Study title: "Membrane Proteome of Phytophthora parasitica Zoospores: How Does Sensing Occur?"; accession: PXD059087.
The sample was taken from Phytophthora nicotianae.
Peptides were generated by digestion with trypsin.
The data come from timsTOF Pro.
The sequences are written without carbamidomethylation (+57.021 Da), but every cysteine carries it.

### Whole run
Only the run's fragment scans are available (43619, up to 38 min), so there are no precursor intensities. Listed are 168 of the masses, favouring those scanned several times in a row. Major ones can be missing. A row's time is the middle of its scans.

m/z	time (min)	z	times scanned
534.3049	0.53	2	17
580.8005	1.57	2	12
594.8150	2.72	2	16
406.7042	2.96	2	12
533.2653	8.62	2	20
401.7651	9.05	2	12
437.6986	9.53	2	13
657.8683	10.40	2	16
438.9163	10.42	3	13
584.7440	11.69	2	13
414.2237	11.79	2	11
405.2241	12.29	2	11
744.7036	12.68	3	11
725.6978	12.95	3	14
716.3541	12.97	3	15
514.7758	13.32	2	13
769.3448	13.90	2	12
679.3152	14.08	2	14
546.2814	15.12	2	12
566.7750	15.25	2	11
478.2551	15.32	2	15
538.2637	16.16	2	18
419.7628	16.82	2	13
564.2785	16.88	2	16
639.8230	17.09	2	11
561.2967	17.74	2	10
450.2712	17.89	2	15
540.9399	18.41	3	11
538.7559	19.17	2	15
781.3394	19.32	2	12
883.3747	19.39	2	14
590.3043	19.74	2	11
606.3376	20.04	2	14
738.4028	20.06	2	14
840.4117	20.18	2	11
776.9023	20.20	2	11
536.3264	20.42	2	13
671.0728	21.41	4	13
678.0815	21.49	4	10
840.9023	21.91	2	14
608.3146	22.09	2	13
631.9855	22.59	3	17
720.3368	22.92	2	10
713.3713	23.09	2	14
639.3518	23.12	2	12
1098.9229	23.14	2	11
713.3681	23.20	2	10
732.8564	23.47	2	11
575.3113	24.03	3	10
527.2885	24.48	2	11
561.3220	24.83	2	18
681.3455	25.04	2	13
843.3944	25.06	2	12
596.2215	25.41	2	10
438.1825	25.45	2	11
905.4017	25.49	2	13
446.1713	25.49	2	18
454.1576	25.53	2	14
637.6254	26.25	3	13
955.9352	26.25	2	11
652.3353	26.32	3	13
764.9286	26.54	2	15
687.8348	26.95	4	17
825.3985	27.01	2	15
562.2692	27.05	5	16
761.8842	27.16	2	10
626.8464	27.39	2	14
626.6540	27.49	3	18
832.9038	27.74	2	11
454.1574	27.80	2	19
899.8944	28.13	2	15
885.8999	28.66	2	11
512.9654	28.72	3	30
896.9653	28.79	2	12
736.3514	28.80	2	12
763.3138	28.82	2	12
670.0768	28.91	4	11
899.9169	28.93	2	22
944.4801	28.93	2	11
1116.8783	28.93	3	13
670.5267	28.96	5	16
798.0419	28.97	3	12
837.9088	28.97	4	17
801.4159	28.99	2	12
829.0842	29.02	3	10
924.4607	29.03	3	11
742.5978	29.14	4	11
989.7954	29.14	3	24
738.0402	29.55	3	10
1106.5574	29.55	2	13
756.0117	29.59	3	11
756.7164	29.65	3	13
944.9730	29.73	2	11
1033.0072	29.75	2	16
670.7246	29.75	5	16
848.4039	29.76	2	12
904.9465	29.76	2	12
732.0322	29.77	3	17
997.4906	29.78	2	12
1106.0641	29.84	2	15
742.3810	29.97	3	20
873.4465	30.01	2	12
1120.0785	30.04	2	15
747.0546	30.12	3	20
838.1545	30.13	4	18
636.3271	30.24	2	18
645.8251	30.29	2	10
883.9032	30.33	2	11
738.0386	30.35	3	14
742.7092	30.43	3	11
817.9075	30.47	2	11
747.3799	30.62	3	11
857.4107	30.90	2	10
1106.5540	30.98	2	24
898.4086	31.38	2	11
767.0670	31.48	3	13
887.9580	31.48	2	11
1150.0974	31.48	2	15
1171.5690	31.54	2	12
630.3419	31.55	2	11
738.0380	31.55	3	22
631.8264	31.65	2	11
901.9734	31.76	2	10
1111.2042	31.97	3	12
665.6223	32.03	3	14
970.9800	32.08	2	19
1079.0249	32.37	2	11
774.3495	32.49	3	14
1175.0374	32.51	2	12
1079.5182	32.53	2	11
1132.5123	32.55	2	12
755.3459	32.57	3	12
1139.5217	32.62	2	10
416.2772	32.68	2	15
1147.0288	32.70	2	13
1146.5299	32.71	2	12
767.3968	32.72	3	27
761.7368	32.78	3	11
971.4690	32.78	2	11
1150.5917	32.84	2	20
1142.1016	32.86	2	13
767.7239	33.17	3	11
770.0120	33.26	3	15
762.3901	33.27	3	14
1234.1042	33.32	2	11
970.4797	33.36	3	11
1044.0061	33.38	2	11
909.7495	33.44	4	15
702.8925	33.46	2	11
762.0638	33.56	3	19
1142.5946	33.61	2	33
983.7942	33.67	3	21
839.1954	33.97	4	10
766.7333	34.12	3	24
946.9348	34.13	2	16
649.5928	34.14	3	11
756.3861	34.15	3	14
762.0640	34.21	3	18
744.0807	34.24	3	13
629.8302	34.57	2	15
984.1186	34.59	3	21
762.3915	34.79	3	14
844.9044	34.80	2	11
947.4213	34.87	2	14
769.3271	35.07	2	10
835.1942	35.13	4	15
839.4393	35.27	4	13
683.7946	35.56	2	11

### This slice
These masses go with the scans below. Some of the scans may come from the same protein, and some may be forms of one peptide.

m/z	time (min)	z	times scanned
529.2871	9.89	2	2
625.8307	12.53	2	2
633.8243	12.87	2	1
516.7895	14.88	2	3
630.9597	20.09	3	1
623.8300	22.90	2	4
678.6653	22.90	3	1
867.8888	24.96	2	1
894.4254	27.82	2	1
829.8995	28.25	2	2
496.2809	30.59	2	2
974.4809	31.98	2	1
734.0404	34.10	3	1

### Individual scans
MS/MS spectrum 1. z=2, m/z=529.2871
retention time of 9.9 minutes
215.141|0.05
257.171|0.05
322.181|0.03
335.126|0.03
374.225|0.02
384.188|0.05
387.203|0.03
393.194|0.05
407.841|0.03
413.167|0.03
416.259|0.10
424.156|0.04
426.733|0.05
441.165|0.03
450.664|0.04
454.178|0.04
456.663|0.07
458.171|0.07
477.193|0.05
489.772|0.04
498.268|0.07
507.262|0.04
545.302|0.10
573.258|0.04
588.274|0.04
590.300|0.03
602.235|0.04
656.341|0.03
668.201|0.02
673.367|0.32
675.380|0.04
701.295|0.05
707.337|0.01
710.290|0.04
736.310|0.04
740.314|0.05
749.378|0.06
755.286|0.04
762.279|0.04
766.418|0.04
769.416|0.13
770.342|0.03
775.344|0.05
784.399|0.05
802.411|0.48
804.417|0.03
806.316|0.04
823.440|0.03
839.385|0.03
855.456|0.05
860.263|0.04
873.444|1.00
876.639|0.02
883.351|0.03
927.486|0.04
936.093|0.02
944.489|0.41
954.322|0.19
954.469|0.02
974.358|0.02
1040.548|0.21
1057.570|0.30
What it could be:
1) LAAEQEQLR - 99%
Source protein: Myosin motor domain-containing protein (L914_13242, W2MZ64)
Fragment annotation:
| m/z | ion |
|---|---|
| 873.444 | y7 |
| 802.411 | y6 |
| 944.489 | y8 |
| 673.367 | y5 |
| 1057.570 | precursor |
| 416.259 | y3 |
| 545.302 | y4 |
| 784.399 | y6-H2O |
| 393.194 | y6-NH3 2+ |
| 656.341 | y5-NH3 |

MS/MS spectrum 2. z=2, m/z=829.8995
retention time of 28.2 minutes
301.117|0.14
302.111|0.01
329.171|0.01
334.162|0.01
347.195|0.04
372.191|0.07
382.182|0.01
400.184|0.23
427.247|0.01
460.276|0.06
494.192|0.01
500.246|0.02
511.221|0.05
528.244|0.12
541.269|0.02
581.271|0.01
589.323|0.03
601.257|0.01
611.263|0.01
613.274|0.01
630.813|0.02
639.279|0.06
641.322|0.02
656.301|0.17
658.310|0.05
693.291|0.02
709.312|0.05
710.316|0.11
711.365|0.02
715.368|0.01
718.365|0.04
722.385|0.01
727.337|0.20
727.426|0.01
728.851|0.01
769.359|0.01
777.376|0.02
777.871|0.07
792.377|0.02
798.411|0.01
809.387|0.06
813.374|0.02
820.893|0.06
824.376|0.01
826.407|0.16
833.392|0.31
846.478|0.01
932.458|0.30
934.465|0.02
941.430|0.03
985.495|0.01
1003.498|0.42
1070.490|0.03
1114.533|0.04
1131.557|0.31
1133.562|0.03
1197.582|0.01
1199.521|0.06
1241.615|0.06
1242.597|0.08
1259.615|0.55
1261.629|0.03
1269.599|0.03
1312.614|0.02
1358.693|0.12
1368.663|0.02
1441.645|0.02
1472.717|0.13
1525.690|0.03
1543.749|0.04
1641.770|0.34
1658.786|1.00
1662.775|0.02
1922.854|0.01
What it could be:
1) DANVQQAVDEELEAK - 99%
Source protein: Ras GTPase-activating protein rng2 (AM587_10012495, A0A0W8CJJ8)
Fragment annotation:
| m/z | ion |
|---|---|
| 1658.786 | precursor |
| 1259.615 | y11 |
| 1003.498 | y9 |
| 1131.557 | y10 |
| 833.392 | y7 |
| 932.458 | y8 |
| 400.184 | b4 |
| 727.337 | b7 |
| 656.301 | b6 |
| 826.407 | b8 |
| 301.117 | b3 |
| 1472.717 | y13 |
| 1358.693 | y12 |
| 528.244 | b5 |
| 710.316 | b7-NH3 |
| 1242.597 | y11-NH3 |
| 372.191 | a4 |
| 639.279 | b6-NH3 |
| 820.893 | precursor-H2O 2+ |
| 460.276 | y4 |
| 1199.521 | b11 |
| 809.387 | b8-NH3 |
| 1241.615 | y11-H2O |
| 511.221 | b5-NH3 |
| 1114.533 | y10-NH3 |
| 1543.749 | y14 |
| 718.365 | y6 |
| 347.195 | y3 |
| 589.323 | y5 |
| 1070.490 | b10 |
| 941.430 | b9 |
| 500.246 | a5 |
| 1441.645 | b13 |
| 1312.614 | b12 |
| 798.411 | a8 |
| 985.495 | y9-H2O |

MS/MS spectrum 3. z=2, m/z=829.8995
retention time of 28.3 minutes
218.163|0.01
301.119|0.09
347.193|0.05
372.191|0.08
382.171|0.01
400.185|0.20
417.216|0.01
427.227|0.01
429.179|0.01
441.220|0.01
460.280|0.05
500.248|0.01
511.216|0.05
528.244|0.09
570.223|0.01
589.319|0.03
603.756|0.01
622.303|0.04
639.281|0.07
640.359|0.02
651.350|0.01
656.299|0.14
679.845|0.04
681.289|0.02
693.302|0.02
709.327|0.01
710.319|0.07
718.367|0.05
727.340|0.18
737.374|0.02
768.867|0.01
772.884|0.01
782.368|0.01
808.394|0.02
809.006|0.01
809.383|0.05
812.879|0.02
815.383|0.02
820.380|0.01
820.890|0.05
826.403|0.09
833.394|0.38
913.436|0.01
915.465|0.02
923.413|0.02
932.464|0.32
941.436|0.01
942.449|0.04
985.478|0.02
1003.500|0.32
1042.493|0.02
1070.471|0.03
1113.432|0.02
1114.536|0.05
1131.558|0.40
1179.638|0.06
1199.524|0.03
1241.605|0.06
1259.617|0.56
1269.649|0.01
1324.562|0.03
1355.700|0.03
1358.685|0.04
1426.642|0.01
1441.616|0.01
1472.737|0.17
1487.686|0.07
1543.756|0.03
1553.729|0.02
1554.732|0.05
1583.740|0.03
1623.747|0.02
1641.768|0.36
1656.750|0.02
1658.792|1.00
Same precursor as scan 2 and at about the same time. Shared peaks include scan 2's y7, y8, y9, y10, y11, y12, y13 and y14.
What it could be:
1) DANVQQAVDEELEAK - 99%
Source protein: Ras GTPase-activating protein rng2 (AM587_10012495, A0A0W8CJJ8)
Fragment annotation:
| m/z | ion |
|---|---|
| 1658.792 | precursor |
| 1259.617 | y11 |
| 1131.558 | y10 |
| 833.394 | y7 |
| 932.464 | y8 |
| 1003.500 | y9 |
| 400.185 | b4 |
| 727.340 | b7 |
| 1472.737 | y13 |
| 656.299 | b6 |
| 826.403 | b8 |
| 528.244 | b5 |
| 301.119 | b3 |
| 372.191 | a4 |
| 710.319 | b7-NH3 |
| 639.281 | b6-NH3 |
| 1241.605 | y11-H2O |
| 511.216 | b5-NH3 |
| 820.890 | precursor-H2O 2+ |
| 718.367 | y6 |
| 1114.536 | y10-NH3 |
| 460.280 | y4 |
| 809.383 | b8-NH3 |
| 347.193 | y3 |
| 1358.685 | y12 |
| 679.845 | y12 2+ |
| 1543.756 | y14 |
| 1199.524 | b11 |
| 589.319 | y5 |
| 1070.471 | b10 |
| 985.478 | y9-H2O |
| 815.383 | y7-H2O |
| 923.413 | b9-H2O |
| 808.394 | b8-H2O |
| 913.436 | a9 |
| 382.171 | b4-H2O |
| 709.327 | b7-H2O |
| 500.248 | a5 |
| 941.436 | b9 |

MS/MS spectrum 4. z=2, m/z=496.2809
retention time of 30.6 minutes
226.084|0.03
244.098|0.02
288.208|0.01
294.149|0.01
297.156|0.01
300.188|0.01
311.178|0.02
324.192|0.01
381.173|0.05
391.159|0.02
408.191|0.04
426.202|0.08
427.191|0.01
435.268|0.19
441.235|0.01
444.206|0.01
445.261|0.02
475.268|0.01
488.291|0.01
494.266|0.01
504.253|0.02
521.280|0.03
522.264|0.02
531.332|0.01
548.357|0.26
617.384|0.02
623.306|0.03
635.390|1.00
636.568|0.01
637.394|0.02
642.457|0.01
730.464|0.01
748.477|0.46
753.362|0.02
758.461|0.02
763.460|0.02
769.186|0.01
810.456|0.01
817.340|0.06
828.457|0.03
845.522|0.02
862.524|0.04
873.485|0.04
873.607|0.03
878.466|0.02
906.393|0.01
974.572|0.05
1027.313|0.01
What it could be:
1) ENISIFLR - 99%
Source protein: Ras GTPase-activating protein rng2 (AM587_10012495, A0A0W8CJJ8)
Fragment annotation:
| m/z | ion |
|---|---|
| 635.390 | y5 |
| 748.477 | y6 |
| 548.357 | y4 |
| 435.268 | y3 |
| 426.202 | b4-H2O |
| 862.524 | y7 |
| 226.084 | b2-H2O |
| 617.384 | y5-H2O |
| 288.208 | y2 |
| 444.206 | b4 |
| 531.332 | y4-NH3 |
| 730.464 | y6-H2O |

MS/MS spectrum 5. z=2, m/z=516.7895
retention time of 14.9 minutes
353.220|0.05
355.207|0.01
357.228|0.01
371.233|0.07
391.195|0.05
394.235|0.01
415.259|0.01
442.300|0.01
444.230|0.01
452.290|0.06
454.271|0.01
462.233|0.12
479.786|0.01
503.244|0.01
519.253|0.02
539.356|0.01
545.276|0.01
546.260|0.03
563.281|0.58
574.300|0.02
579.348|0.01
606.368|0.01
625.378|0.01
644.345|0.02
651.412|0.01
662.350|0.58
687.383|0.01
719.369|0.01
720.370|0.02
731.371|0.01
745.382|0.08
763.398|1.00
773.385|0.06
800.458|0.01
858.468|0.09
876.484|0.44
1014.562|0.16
What it could be:
1) GVLTVTASER - 99%
Source protein: Hsp70-like protein (L914_06845, W2NJ53)
Fragment annotation:
| m/z | ion |
|---|---|
| 763.398 | y7 |
| 563.281 | y5 |
| 662.350 | y6 |
| 876.484 | y8 |
| 462.233 | y4 |
| 858.468 | b9 |
| 745.382 | y7-H2O |
| 371.233 | b4 |
| 452.290 | b5-H2O |
| 391.195 | y3 |
| 353.220 | b4-H2O |
| 546.260 | y5-NH3 |
| 644.345 | y6-H2O |
| 415.259 | LTVT internal |
| 545.276 | y5-H2O |

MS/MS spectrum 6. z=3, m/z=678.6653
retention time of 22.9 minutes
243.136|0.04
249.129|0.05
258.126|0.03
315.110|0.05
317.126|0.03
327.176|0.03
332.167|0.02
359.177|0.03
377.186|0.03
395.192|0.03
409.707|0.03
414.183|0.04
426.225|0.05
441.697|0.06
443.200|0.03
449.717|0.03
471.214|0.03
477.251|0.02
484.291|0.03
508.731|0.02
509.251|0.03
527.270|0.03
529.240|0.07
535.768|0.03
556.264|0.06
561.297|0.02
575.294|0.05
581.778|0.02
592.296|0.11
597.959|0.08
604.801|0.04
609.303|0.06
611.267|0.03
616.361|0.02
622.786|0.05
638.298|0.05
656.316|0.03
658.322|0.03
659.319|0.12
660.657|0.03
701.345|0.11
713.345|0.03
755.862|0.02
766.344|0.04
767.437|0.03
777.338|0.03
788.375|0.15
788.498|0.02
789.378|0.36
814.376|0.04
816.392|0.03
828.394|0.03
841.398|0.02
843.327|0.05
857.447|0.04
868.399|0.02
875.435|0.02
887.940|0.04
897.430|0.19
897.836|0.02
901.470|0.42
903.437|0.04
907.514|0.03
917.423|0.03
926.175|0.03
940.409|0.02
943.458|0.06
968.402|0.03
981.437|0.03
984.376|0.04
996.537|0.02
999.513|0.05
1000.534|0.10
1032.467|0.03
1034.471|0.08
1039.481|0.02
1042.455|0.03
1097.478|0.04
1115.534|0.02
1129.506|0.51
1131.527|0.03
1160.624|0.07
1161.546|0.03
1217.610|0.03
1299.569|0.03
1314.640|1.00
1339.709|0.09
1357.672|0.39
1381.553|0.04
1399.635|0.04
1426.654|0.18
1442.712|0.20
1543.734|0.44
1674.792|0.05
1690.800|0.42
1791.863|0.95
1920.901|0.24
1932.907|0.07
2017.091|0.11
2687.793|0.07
What it could be:
1) LETFTQPGCVISGCHTVK - 99%
Source protein: Uncharacterized protein (L917_07372, W2LBF3)
Fragment annotation:
| m/z | ion |
|---|---|
| 1314.640 | y12 |
| 1791.863 | y16 |
| 1543.734 | y14 |
| 1690.800 | y15 |
| 901.470 | y8 |
| 1920.901 | y17 |
| 1442.712 | y13 |
| 788.375 | y7 |
| 592.296 | b5 |
| 701.345 | y6 |
| 1000.534 | y9 |
| 1034.471 | b9 |
| 597.959 | y16 3+ |
| 609.303 | y11 2+ |
| 414.183 | PGCV internal |
| 243.136 | b2 |
| 887.940 | y16-NH3 2+ |
| 713.345 | y13-NH3 2+ |
| 527.270 | PGCVI internal |
| 359.177 | FTQ-H2O internal |
| 377.186 | FTQ internal |
| 484.291 | y4 |
| 1115.534 | b10-H2O |

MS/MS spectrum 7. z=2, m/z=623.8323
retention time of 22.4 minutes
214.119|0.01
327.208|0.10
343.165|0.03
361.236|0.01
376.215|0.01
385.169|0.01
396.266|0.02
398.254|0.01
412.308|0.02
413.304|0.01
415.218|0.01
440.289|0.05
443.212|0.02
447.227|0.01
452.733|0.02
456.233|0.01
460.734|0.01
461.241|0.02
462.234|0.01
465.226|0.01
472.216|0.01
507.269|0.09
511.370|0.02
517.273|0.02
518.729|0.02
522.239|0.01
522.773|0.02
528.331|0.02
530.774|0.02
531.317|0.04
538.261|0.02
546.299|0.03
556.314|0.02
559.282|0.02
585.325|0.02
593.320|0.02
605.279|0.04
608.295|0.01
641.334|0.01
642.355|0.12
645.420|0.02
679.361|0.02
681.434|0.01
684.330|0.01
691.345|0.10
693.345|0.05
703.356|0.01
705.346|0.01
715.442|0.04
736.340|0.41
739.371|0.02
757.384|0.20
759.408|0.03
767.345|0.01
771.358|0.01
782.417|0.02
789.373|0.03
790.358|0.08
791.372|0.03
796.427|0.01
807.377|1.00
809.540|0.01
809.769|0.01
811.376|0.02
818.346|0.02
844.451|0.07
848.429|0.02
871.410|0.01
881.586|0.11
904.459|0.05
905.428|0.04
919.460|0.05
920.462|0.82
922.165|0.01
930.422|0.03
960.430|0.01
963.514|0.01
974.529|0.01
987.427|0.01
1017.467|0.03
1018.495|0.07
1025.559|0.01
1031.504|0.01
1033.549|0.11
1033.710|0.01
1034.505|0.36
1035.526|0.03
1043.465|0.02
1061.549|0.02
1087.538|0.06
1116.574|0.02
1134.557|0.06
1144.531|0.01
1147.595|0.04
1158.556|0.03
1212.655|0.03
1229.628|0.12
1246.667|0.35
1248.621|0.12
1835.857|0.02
What it could be:
1) VNIIANDQGFR - 99%
Source protein: Hsp70-like protein (L914_06845, W2NJ53)
Fragment annotation:
| m/z | ion |
|---|---|
| 807.377 | y7 |
| 920.462 | y8 |
| 736.340 | y6 |
| 1246.667 | precursor |
| 1033.549 | y9 |
| 327.208 | b3 |
| 507.269 | y4 |
| 790.358 | y7-NH3 |
| 440.289 | b4 |
| 1147.595 | y10 |
| 789.373 | y7-H2O |
| 517.273 | y9 2+ |
| 214.119 | b2 |
| 460.734 | y8 2+ |

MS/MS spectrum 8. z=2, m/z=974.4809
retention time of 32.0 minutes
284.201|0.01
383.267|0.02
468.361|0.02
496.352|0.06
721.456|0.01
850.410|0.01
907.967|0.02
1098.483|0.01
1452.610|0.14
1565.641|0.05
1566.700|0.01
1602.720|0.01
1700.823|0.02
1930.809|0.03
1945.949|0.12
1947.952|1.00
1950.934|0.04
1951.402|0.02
What it could be:
1) LLGVLPQEDCFNCQVR - 90%
Source protein: Uncharacterized protein (L917_07372, W2LBF3)
Fragment annotation:
| m/z | ion |
|---|---|
| 1947.952 | precursor |
| 1452.610 | y11 |
| 496.352 | b5 |
| 383.267 | b4 |
| 721.456 | b7 |
| 284.201 | b3 |

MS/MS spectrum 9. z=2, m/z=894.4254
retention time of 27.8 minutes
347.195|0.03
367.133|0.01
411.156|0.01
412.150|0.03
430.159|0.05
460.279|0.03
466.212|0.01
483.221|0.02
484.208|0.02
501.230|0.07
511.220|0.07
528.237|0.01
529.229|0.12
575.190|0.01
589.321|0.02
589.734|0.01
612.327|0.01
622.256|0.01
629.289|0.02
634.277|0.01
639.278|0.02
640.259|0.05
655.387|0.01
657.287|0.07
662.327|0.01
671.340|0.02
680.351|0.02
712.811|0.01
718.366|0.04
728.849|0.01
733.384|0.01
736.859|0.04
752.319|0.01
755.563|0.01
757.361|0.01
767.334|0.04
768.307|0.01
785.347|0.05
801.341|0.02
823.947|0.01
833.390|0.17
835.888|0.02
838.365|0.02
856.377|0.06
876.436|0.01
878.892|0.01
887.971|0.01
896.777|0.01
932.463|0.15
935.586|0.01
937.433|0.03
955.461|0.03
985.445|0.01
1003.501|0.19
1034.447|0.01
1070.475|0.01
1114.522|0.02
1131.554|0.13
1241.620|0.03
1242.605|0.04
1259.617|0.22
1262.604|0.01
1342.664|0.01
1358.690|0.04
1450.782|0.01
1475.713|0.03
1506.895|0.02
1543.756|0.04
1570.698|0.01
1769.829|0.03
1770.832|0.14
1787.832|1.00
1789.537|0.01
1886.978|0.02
Against scan 2, this peptide measures about 129.05 Da heavier. Recurring here: scan 2's y6, y7, y8, y9, y10, y11, y12 and y14. Shifted by that mass: scan 2's b3 to 430.159 (b4 here), b4 to 529.229 (b5 here), b5 to 657.287 (b6 here), b6 to 785.347 (b7 here), b7 to 856.377 (b8 here).
What it could be:
1) EDANVQQAVDEELEAK - 99%
Source protein: Ras GTPase-activating protein rng2 (AM587_10012495, A0A0W8CJJ8)
Fragment annotation:
| m/z | ion |
|---|---|
| 1787.832 | precursor |
| 1259.617 | y11 |
| 1003.501 | y9 |
| 833.390 | y7 |
| 932.463 | y8 |
| 1131.554 | y10 |
| 529.229 | b5 |
| 511.220 | b5-H2O |
| 657.287 | b6 |
| 501.230 | a5 |
| 856.377 | b8 |
| 430.159 | b4 |
| 640.259 | b6-NH3 |
| 785.347 | b7 |
| 1358.690 | y12 |
| 1543.756 | y14 |
| 718.366 | y6 |
| 767.334 | b7-H2O |
| 1242.605 | y11-NH3 |
| 736.859 | y13 2+ |
| 412.150 | b4-H2O |
| 955.461 | b9 |
| 1241.620 | y11-H2O |
| 347.195 | y3 |
| 937.433 | b9-H2O |
| 460.279 | y4 |
| 671.340 | y12-NH3 2+ |
| 838.365 | b8-H2O |
| 589.321 | y5 |
| 629.289 | a6 |
| 639.278 | b6-H2O |
| 1114.522 | y10-NH3 |
| 1070.475 | b10 |
| 1570.698 | b14 |

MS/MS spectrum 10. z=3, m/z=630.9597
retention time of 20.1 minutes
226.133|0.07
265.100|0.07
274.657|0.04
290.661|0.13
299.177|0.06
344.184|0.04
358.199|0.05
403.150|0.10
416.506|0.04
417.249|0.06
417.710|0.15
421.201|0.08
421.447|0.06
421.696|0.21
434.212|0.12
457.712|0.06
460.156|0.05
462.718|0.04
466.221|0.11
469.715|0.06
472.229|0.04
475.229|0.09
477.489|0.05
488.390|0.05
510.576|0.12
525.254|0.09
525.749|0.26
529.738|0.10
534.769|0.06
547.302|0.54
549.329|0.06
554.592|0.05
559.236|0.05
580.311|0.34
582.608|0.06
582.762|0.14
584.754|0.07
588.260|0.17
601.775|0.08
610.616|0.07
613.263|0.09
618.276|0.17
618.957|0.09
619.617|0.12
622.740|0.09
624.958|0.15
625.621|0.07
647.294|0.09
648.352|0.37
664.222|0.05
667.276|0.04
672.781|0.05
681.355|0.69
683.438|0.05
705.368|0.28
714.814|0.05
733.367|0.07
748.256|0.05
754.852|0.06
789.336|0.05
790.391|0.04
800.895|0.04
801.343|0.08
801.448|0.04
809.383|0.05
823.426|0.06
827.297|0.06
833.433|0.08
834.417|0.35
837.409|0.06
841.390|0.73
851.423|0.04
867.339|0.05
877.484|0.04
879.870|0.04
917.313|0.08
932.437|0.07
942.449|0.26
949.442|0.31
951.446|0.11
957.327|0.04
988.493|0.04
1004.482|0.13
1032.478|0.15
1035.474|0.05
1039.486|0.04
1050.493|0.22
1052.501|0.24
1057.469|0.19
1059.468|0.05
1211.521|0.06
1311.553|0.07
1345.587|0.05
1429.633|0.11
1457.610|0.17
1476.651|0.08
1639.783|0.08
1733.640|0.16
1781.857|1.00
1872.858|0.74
What it could be:
1) RNYLTGEDTCTYEIR - 99%
Source protein: Uncharacterized protein (L917_07372, W2LBF3)
Fragment annotation:
| m/z | ion |
|---|---|
| 841.390 | y6 |
| 681.355 | y5 |
| 547.302 | b4 |
| 648.352 | b5 |
| 834.417 | b7 |
| 580.311 | y4 |
| 949.442 | b8 |
| 705.368 | b6 |
| 525.749 | b9 2+ |
| 942.449 | y7 |
| 1050.493 | b9 |
| 1057.469 | y8 |
| 1457.610 | b12-NH3 |
| 417.710 | b7 2+ |
| 1032.478 | b9-H2O |
| 624.958 | precursor-H2O 3+ |
| 290.661 | y4 2+ |
| 434.212 | b3 |
| 466.221 | b8-H2O 2+ |
| 403.150 | TGED internal |
| 613.263 | y10-H2O 2+ |
| 647.294 | b11-H2O 2+ |
| 475.229 | b8 2+ |
| 421.201 | y6 2+ |
| 1311.553 | b11 |
| 584.754 | y9-H2O 2+ |
| 417.249 | y3 |
| 672.781 | y11 2+ |
| 462.718 | y7-H2O 2+ |
| 344.184 | b6-H2O 2+ |

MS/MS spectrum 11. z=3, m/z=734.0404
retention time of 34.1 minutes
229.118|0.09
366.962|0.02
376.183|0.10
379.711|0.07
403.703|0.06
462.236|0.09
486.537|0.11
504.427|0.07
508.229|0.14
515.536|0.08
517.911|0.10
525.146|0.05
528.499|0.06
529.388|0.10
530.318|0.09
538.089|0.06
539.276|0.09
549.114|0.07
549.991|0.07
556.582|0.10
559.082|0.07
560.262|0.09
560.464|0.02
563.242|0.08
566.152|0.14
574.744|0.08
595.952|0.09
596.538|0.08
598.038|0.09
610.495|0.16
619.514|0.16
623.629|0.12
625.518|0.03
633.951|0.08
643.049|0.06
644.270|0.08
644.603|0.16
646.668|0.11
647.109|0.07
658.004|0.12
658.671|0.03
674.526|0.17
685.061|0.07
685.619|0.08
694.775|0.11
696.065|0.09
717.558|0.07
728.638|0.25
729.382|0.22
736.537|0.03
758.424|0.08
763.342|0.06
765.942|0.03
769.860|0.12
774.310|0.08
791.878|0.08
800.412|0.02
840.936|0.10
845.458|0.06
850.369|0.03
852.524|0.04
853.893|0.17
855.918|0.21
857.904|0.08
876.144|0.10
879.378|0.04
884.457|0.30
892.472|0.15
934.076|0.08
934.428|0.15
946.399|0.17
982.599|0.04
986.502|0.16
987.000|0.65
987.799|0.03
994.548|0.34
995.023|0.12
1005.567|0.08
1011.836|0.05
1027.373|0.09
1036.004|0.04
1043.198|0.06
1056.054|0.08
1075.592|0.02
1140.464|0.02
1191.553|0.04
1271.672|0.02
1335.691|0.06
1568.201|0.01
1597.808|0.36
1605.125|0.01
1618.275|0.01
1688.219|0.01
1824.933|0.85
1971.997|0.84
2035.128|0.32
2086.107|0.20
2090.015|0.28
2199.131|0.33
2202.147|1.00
What it could be:
1) IDFGGIYYEHLPSGELYVK - 90%
Source protein: Uncharacterized protein (L917_07372, W2LBF3)
Fragment annotation:
| m/z | ion |
|---|---|
| 1824.933 | y16 |
| 1971.997 | y17 |
| 1597.808 | y13 |
| 884.457 | y15 2+ |
| 986.502 | y17 2+ |
| 892.472 | y8 |
| 658.004 | y17 3+ |
| 376.183 | b3 |
| 229.118 | b2 |
| 1005.567 | y9 |
| 1271.672 | y11 |

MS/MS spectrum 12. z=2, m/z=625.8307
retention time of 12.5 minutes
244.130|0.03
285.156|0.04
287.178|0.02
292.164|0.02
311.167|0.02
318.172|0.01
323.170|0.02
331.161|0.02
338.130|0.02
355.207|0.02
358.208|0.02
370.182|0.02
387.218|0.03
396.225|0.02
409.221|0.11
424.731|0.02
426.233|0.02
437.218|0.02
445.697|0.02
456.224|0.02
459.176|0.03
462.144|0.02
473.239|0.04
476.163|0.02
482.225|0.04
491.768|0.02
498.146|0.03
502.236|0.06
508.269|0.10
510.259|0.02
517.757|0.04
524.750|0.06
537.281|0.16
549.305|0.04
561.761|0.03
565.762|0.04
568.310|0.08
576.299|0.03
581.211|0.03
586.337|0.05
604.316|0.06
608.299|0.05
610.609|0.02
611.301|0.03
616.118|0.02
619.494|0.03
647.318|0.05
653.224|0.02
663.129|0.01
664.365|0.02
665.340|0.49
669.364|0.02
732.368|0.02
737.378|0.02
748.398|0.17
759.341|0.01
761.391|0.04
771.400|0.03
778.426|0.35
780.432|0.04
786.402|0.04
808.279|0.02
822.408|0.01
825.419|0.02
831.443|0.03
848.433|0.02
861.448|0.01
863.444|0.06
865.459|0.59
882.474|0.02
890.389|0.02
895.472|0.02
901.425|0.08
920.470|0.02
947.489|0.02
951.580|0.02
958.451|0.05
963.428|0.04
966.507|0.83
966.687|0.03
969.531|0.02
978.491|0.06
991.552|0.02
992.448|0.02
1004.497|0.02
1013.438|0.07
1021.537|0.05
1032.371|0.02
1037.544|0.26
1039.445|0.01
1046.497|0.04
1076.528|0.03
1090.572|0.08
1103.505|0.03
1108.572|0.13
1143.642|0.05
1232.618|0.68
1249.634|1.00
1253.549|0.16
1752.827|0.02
What it could be:
1) AAAATSIQQAYR - 99%
Source protein: Myosin motor domain-containing protein (L914_13242, W2MZ64)
Fragment annotation:
| m/z | ion |
|---|---|
| 966.507 | y8 |
| 865.459 | y7 |
| 665.340 | y5 |
| 778.426 | y6 |
| 1037.544 | y9 |
| 537.281 | y4 |
| 1108.572 | y10 |
| 409.221 | y3 |
| 568.310 | b7-H2O |
| 1090.572 | y10-H2O |
| 761.391 | y6-NH3 |
| 473.239 | b6 |
| 285.156 | b4 |
| 244.130 | AAT internal |
| 848.433 | y7-NH3 |
| 825.419 | b9-NH3 |
| 895.472 | b10-H2O |
| 331.161 | AATS internal |

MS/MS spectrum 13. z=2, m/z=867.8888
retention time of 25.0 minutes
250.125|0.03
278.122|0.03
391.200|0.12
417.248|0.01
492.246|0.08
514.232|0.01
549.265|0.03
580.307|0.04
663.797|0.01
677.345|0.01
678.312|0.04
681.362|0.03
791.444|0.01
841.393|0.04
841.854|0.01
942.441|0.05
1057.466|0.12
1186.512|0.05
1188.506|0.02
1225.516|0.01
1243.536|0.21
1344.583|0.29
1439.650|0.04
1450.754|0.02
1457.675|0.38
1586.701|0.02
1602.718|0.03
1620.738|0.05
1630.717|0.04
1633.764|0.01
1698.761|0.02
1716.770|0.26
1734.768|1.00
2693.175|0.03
Compared with scan 10, this peptide measures about 156.09 Da lighter. Shared peaks include that scan's y3, y4, y5, y6, y7 and y8. Moved by the same mass: that scan's b4 to 391.200 (b3 here), b5 to 492.246 (b4 here), b6 to 549.265 (b5 here), b7 to 678.312 (b6 here).
What it could be:
1) NYLTGEDTCTYEIR - 99%
Source protein: Uncharacterized protein (L917_07372, W2LBF3)
Fragment annotation:
| m/z | ion |
|---|---|
| 1734.768 | precursor |
| 1457.675 | y12 |
| 1344.583 | y11 |
| 1243.536 | y10 |
| 1057.466 | y8 |
| 391.200 | b3 |
| 492.246 | b4 |
| 1620.738 | y13 |
| 942.441 | y7 |
| 1186.512 | y9 |
| 678.312 | b6 |
| 841.393 | y6 |
| 580.307 | y4 |
| 1439.650 | y12-H2O |
| 681.362 | y5 |
| 1602.718 | y13-H2O |
| 549.265 | b5 |
| 417.248 | y3 |
| 663.797 | y11-H2O 2+ |
| 1225.516 | y10-H2O |

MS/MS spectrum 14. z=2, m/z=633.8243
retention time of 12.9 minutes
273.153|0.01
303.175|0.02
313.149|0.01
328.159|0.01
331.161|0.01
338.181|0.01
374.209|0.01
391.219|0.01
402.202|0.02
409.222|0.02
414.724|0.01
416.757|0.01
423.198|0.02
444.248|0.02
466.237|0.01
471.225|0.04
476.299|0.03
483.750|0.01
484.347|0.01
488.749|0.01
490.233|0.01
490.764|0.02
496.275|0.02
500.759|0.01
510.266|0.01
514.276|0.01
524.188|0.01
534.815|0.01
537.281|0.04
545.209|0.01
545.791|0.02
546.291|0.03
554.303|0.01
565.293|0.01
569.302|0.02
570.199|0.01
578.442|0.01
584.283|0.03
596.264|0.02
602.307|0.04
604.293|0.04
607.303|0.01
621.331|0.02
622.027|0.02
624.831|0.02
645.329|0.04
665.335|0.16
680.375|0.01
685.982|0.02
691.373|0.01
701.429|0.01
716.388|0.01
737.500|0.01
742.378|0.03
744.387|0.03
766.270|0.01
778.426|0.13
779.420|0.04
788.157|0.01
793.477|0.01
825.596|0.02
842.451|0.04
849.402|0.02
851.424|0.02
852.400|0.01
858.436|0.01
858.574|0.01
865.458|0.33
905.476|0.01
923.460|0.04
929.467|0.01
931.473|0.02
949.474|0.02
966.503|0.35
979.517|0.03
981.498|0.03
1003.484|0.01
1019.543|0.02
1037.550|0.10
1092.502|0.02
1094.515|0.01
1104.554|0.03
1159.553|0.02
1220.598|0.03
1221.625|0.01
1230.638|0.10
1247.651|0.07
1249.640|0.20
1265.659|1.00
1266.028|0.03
What it could be:
1) ASAATSIQQAYR - 99%
Source protein: a variant or close relative of Myosin motor domain-containing protein (L914_13242, W2MZ64)
Fragment annotation:
| m/z | ion |
|---|---|
| 966.503 | y8 |
| 865.458 | y7 |
| 665.335 | y5 |
| 778.426 | y6 |
| 1037.550 | y9 |
| 537.281 | y4 |
| 602.307 | b7 |
| 471.225 | b6-H2O |
| 546.291 | y10-NH3 2+ |
| 1019.543 | y9-H2O |
| 949.474 | y8-NH3 |
| 402.202 | b5 |
| 624.831 | precursor-H2O 2+ |
| 409.222 | y3 |
| 545.791 | y10-H2O 2+ |
| 858.436 | b9 |
| 483.750 | y8 2+ |
| 338.181 | y2 |
| 510.266 | y9-H2O 2+ |
| 929.467 | b10 |
| 331.161 | SAAT internal |

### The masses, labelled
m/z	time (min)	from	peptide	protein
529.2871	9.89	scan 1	LAAEQEQLR	Myosin motor domain-containing protein (W2MZ64)
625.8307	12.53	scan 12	AAAATSIQQAYR	Myosin motor domain-containing protein (W2MZ64)
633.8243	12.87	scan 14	ASAATSIQQAYR	a variant or close relative of Myosin motor domain-containing protein (W2MZ64)
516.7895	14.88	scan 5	GVLTVTASER	Hsp70-like protein (W2NJ53)
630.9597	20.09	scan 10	RNYLTGEDTCTYEIR	Uncharacterized protein (W2LBF3)
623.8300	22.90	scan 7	VNIIANDQGFR	Hsp70-like protein (W2NJ53)
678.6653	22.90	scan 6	LETFTQPGCVISGCHTVK	Uncharacterized protein (W2LBF3)
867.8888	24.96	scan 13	NYLTGEDTCTYEIR	Uncharacterized protein (W2LBF3)
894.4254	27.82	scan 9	EDANVQQAVDEELEAK	Ras GTPase-activating protein rng2 (A0A0W8CJJ8)
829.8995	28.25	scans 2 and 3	DANVQQAVDEELEAK	Ras GTPase-activating protein rng2 (A0A0W8CJJ8)
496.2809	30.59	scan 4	ENISIFLR	Ras GTPase-activating protein rng2 (A0A0W8CJJ8)
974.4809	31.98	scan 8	LLGVLPQEDCFNCQVR	Uncharacterized protein (W2LBF3)
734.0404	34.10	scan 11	IDFGGIYYEHLPSGELYVK	Uncharacterized protein (W2LBF3)

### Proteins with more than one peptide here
- Scans 1, 12 and 14: 3 peptides of Myosin motor domain-containing protein (L914_13242, W2MZ64) or of its close relatives.
- Scans 2, 3, 4 and 9: 3 peptides of Ras GTPase-activating protein rng2 (AM587_10012495, A0A0W8CJJ8). These scans cover residues 116-123 and 469-484 of its 497 residues.
- Scans 5 and 7: 2 peptides of Hsp70-like protein (L914_06845, W2NJ53). These scans cover residues 23-33 and 485-494 of its 569 residues.
- Scans 6, 8, 10, 11 and 13: 5 peptides of Uncharacterized protein (L917_07372, W2LBF3). These scans cover residues 106-139, 152-170 and 174-188 of its 195 residues.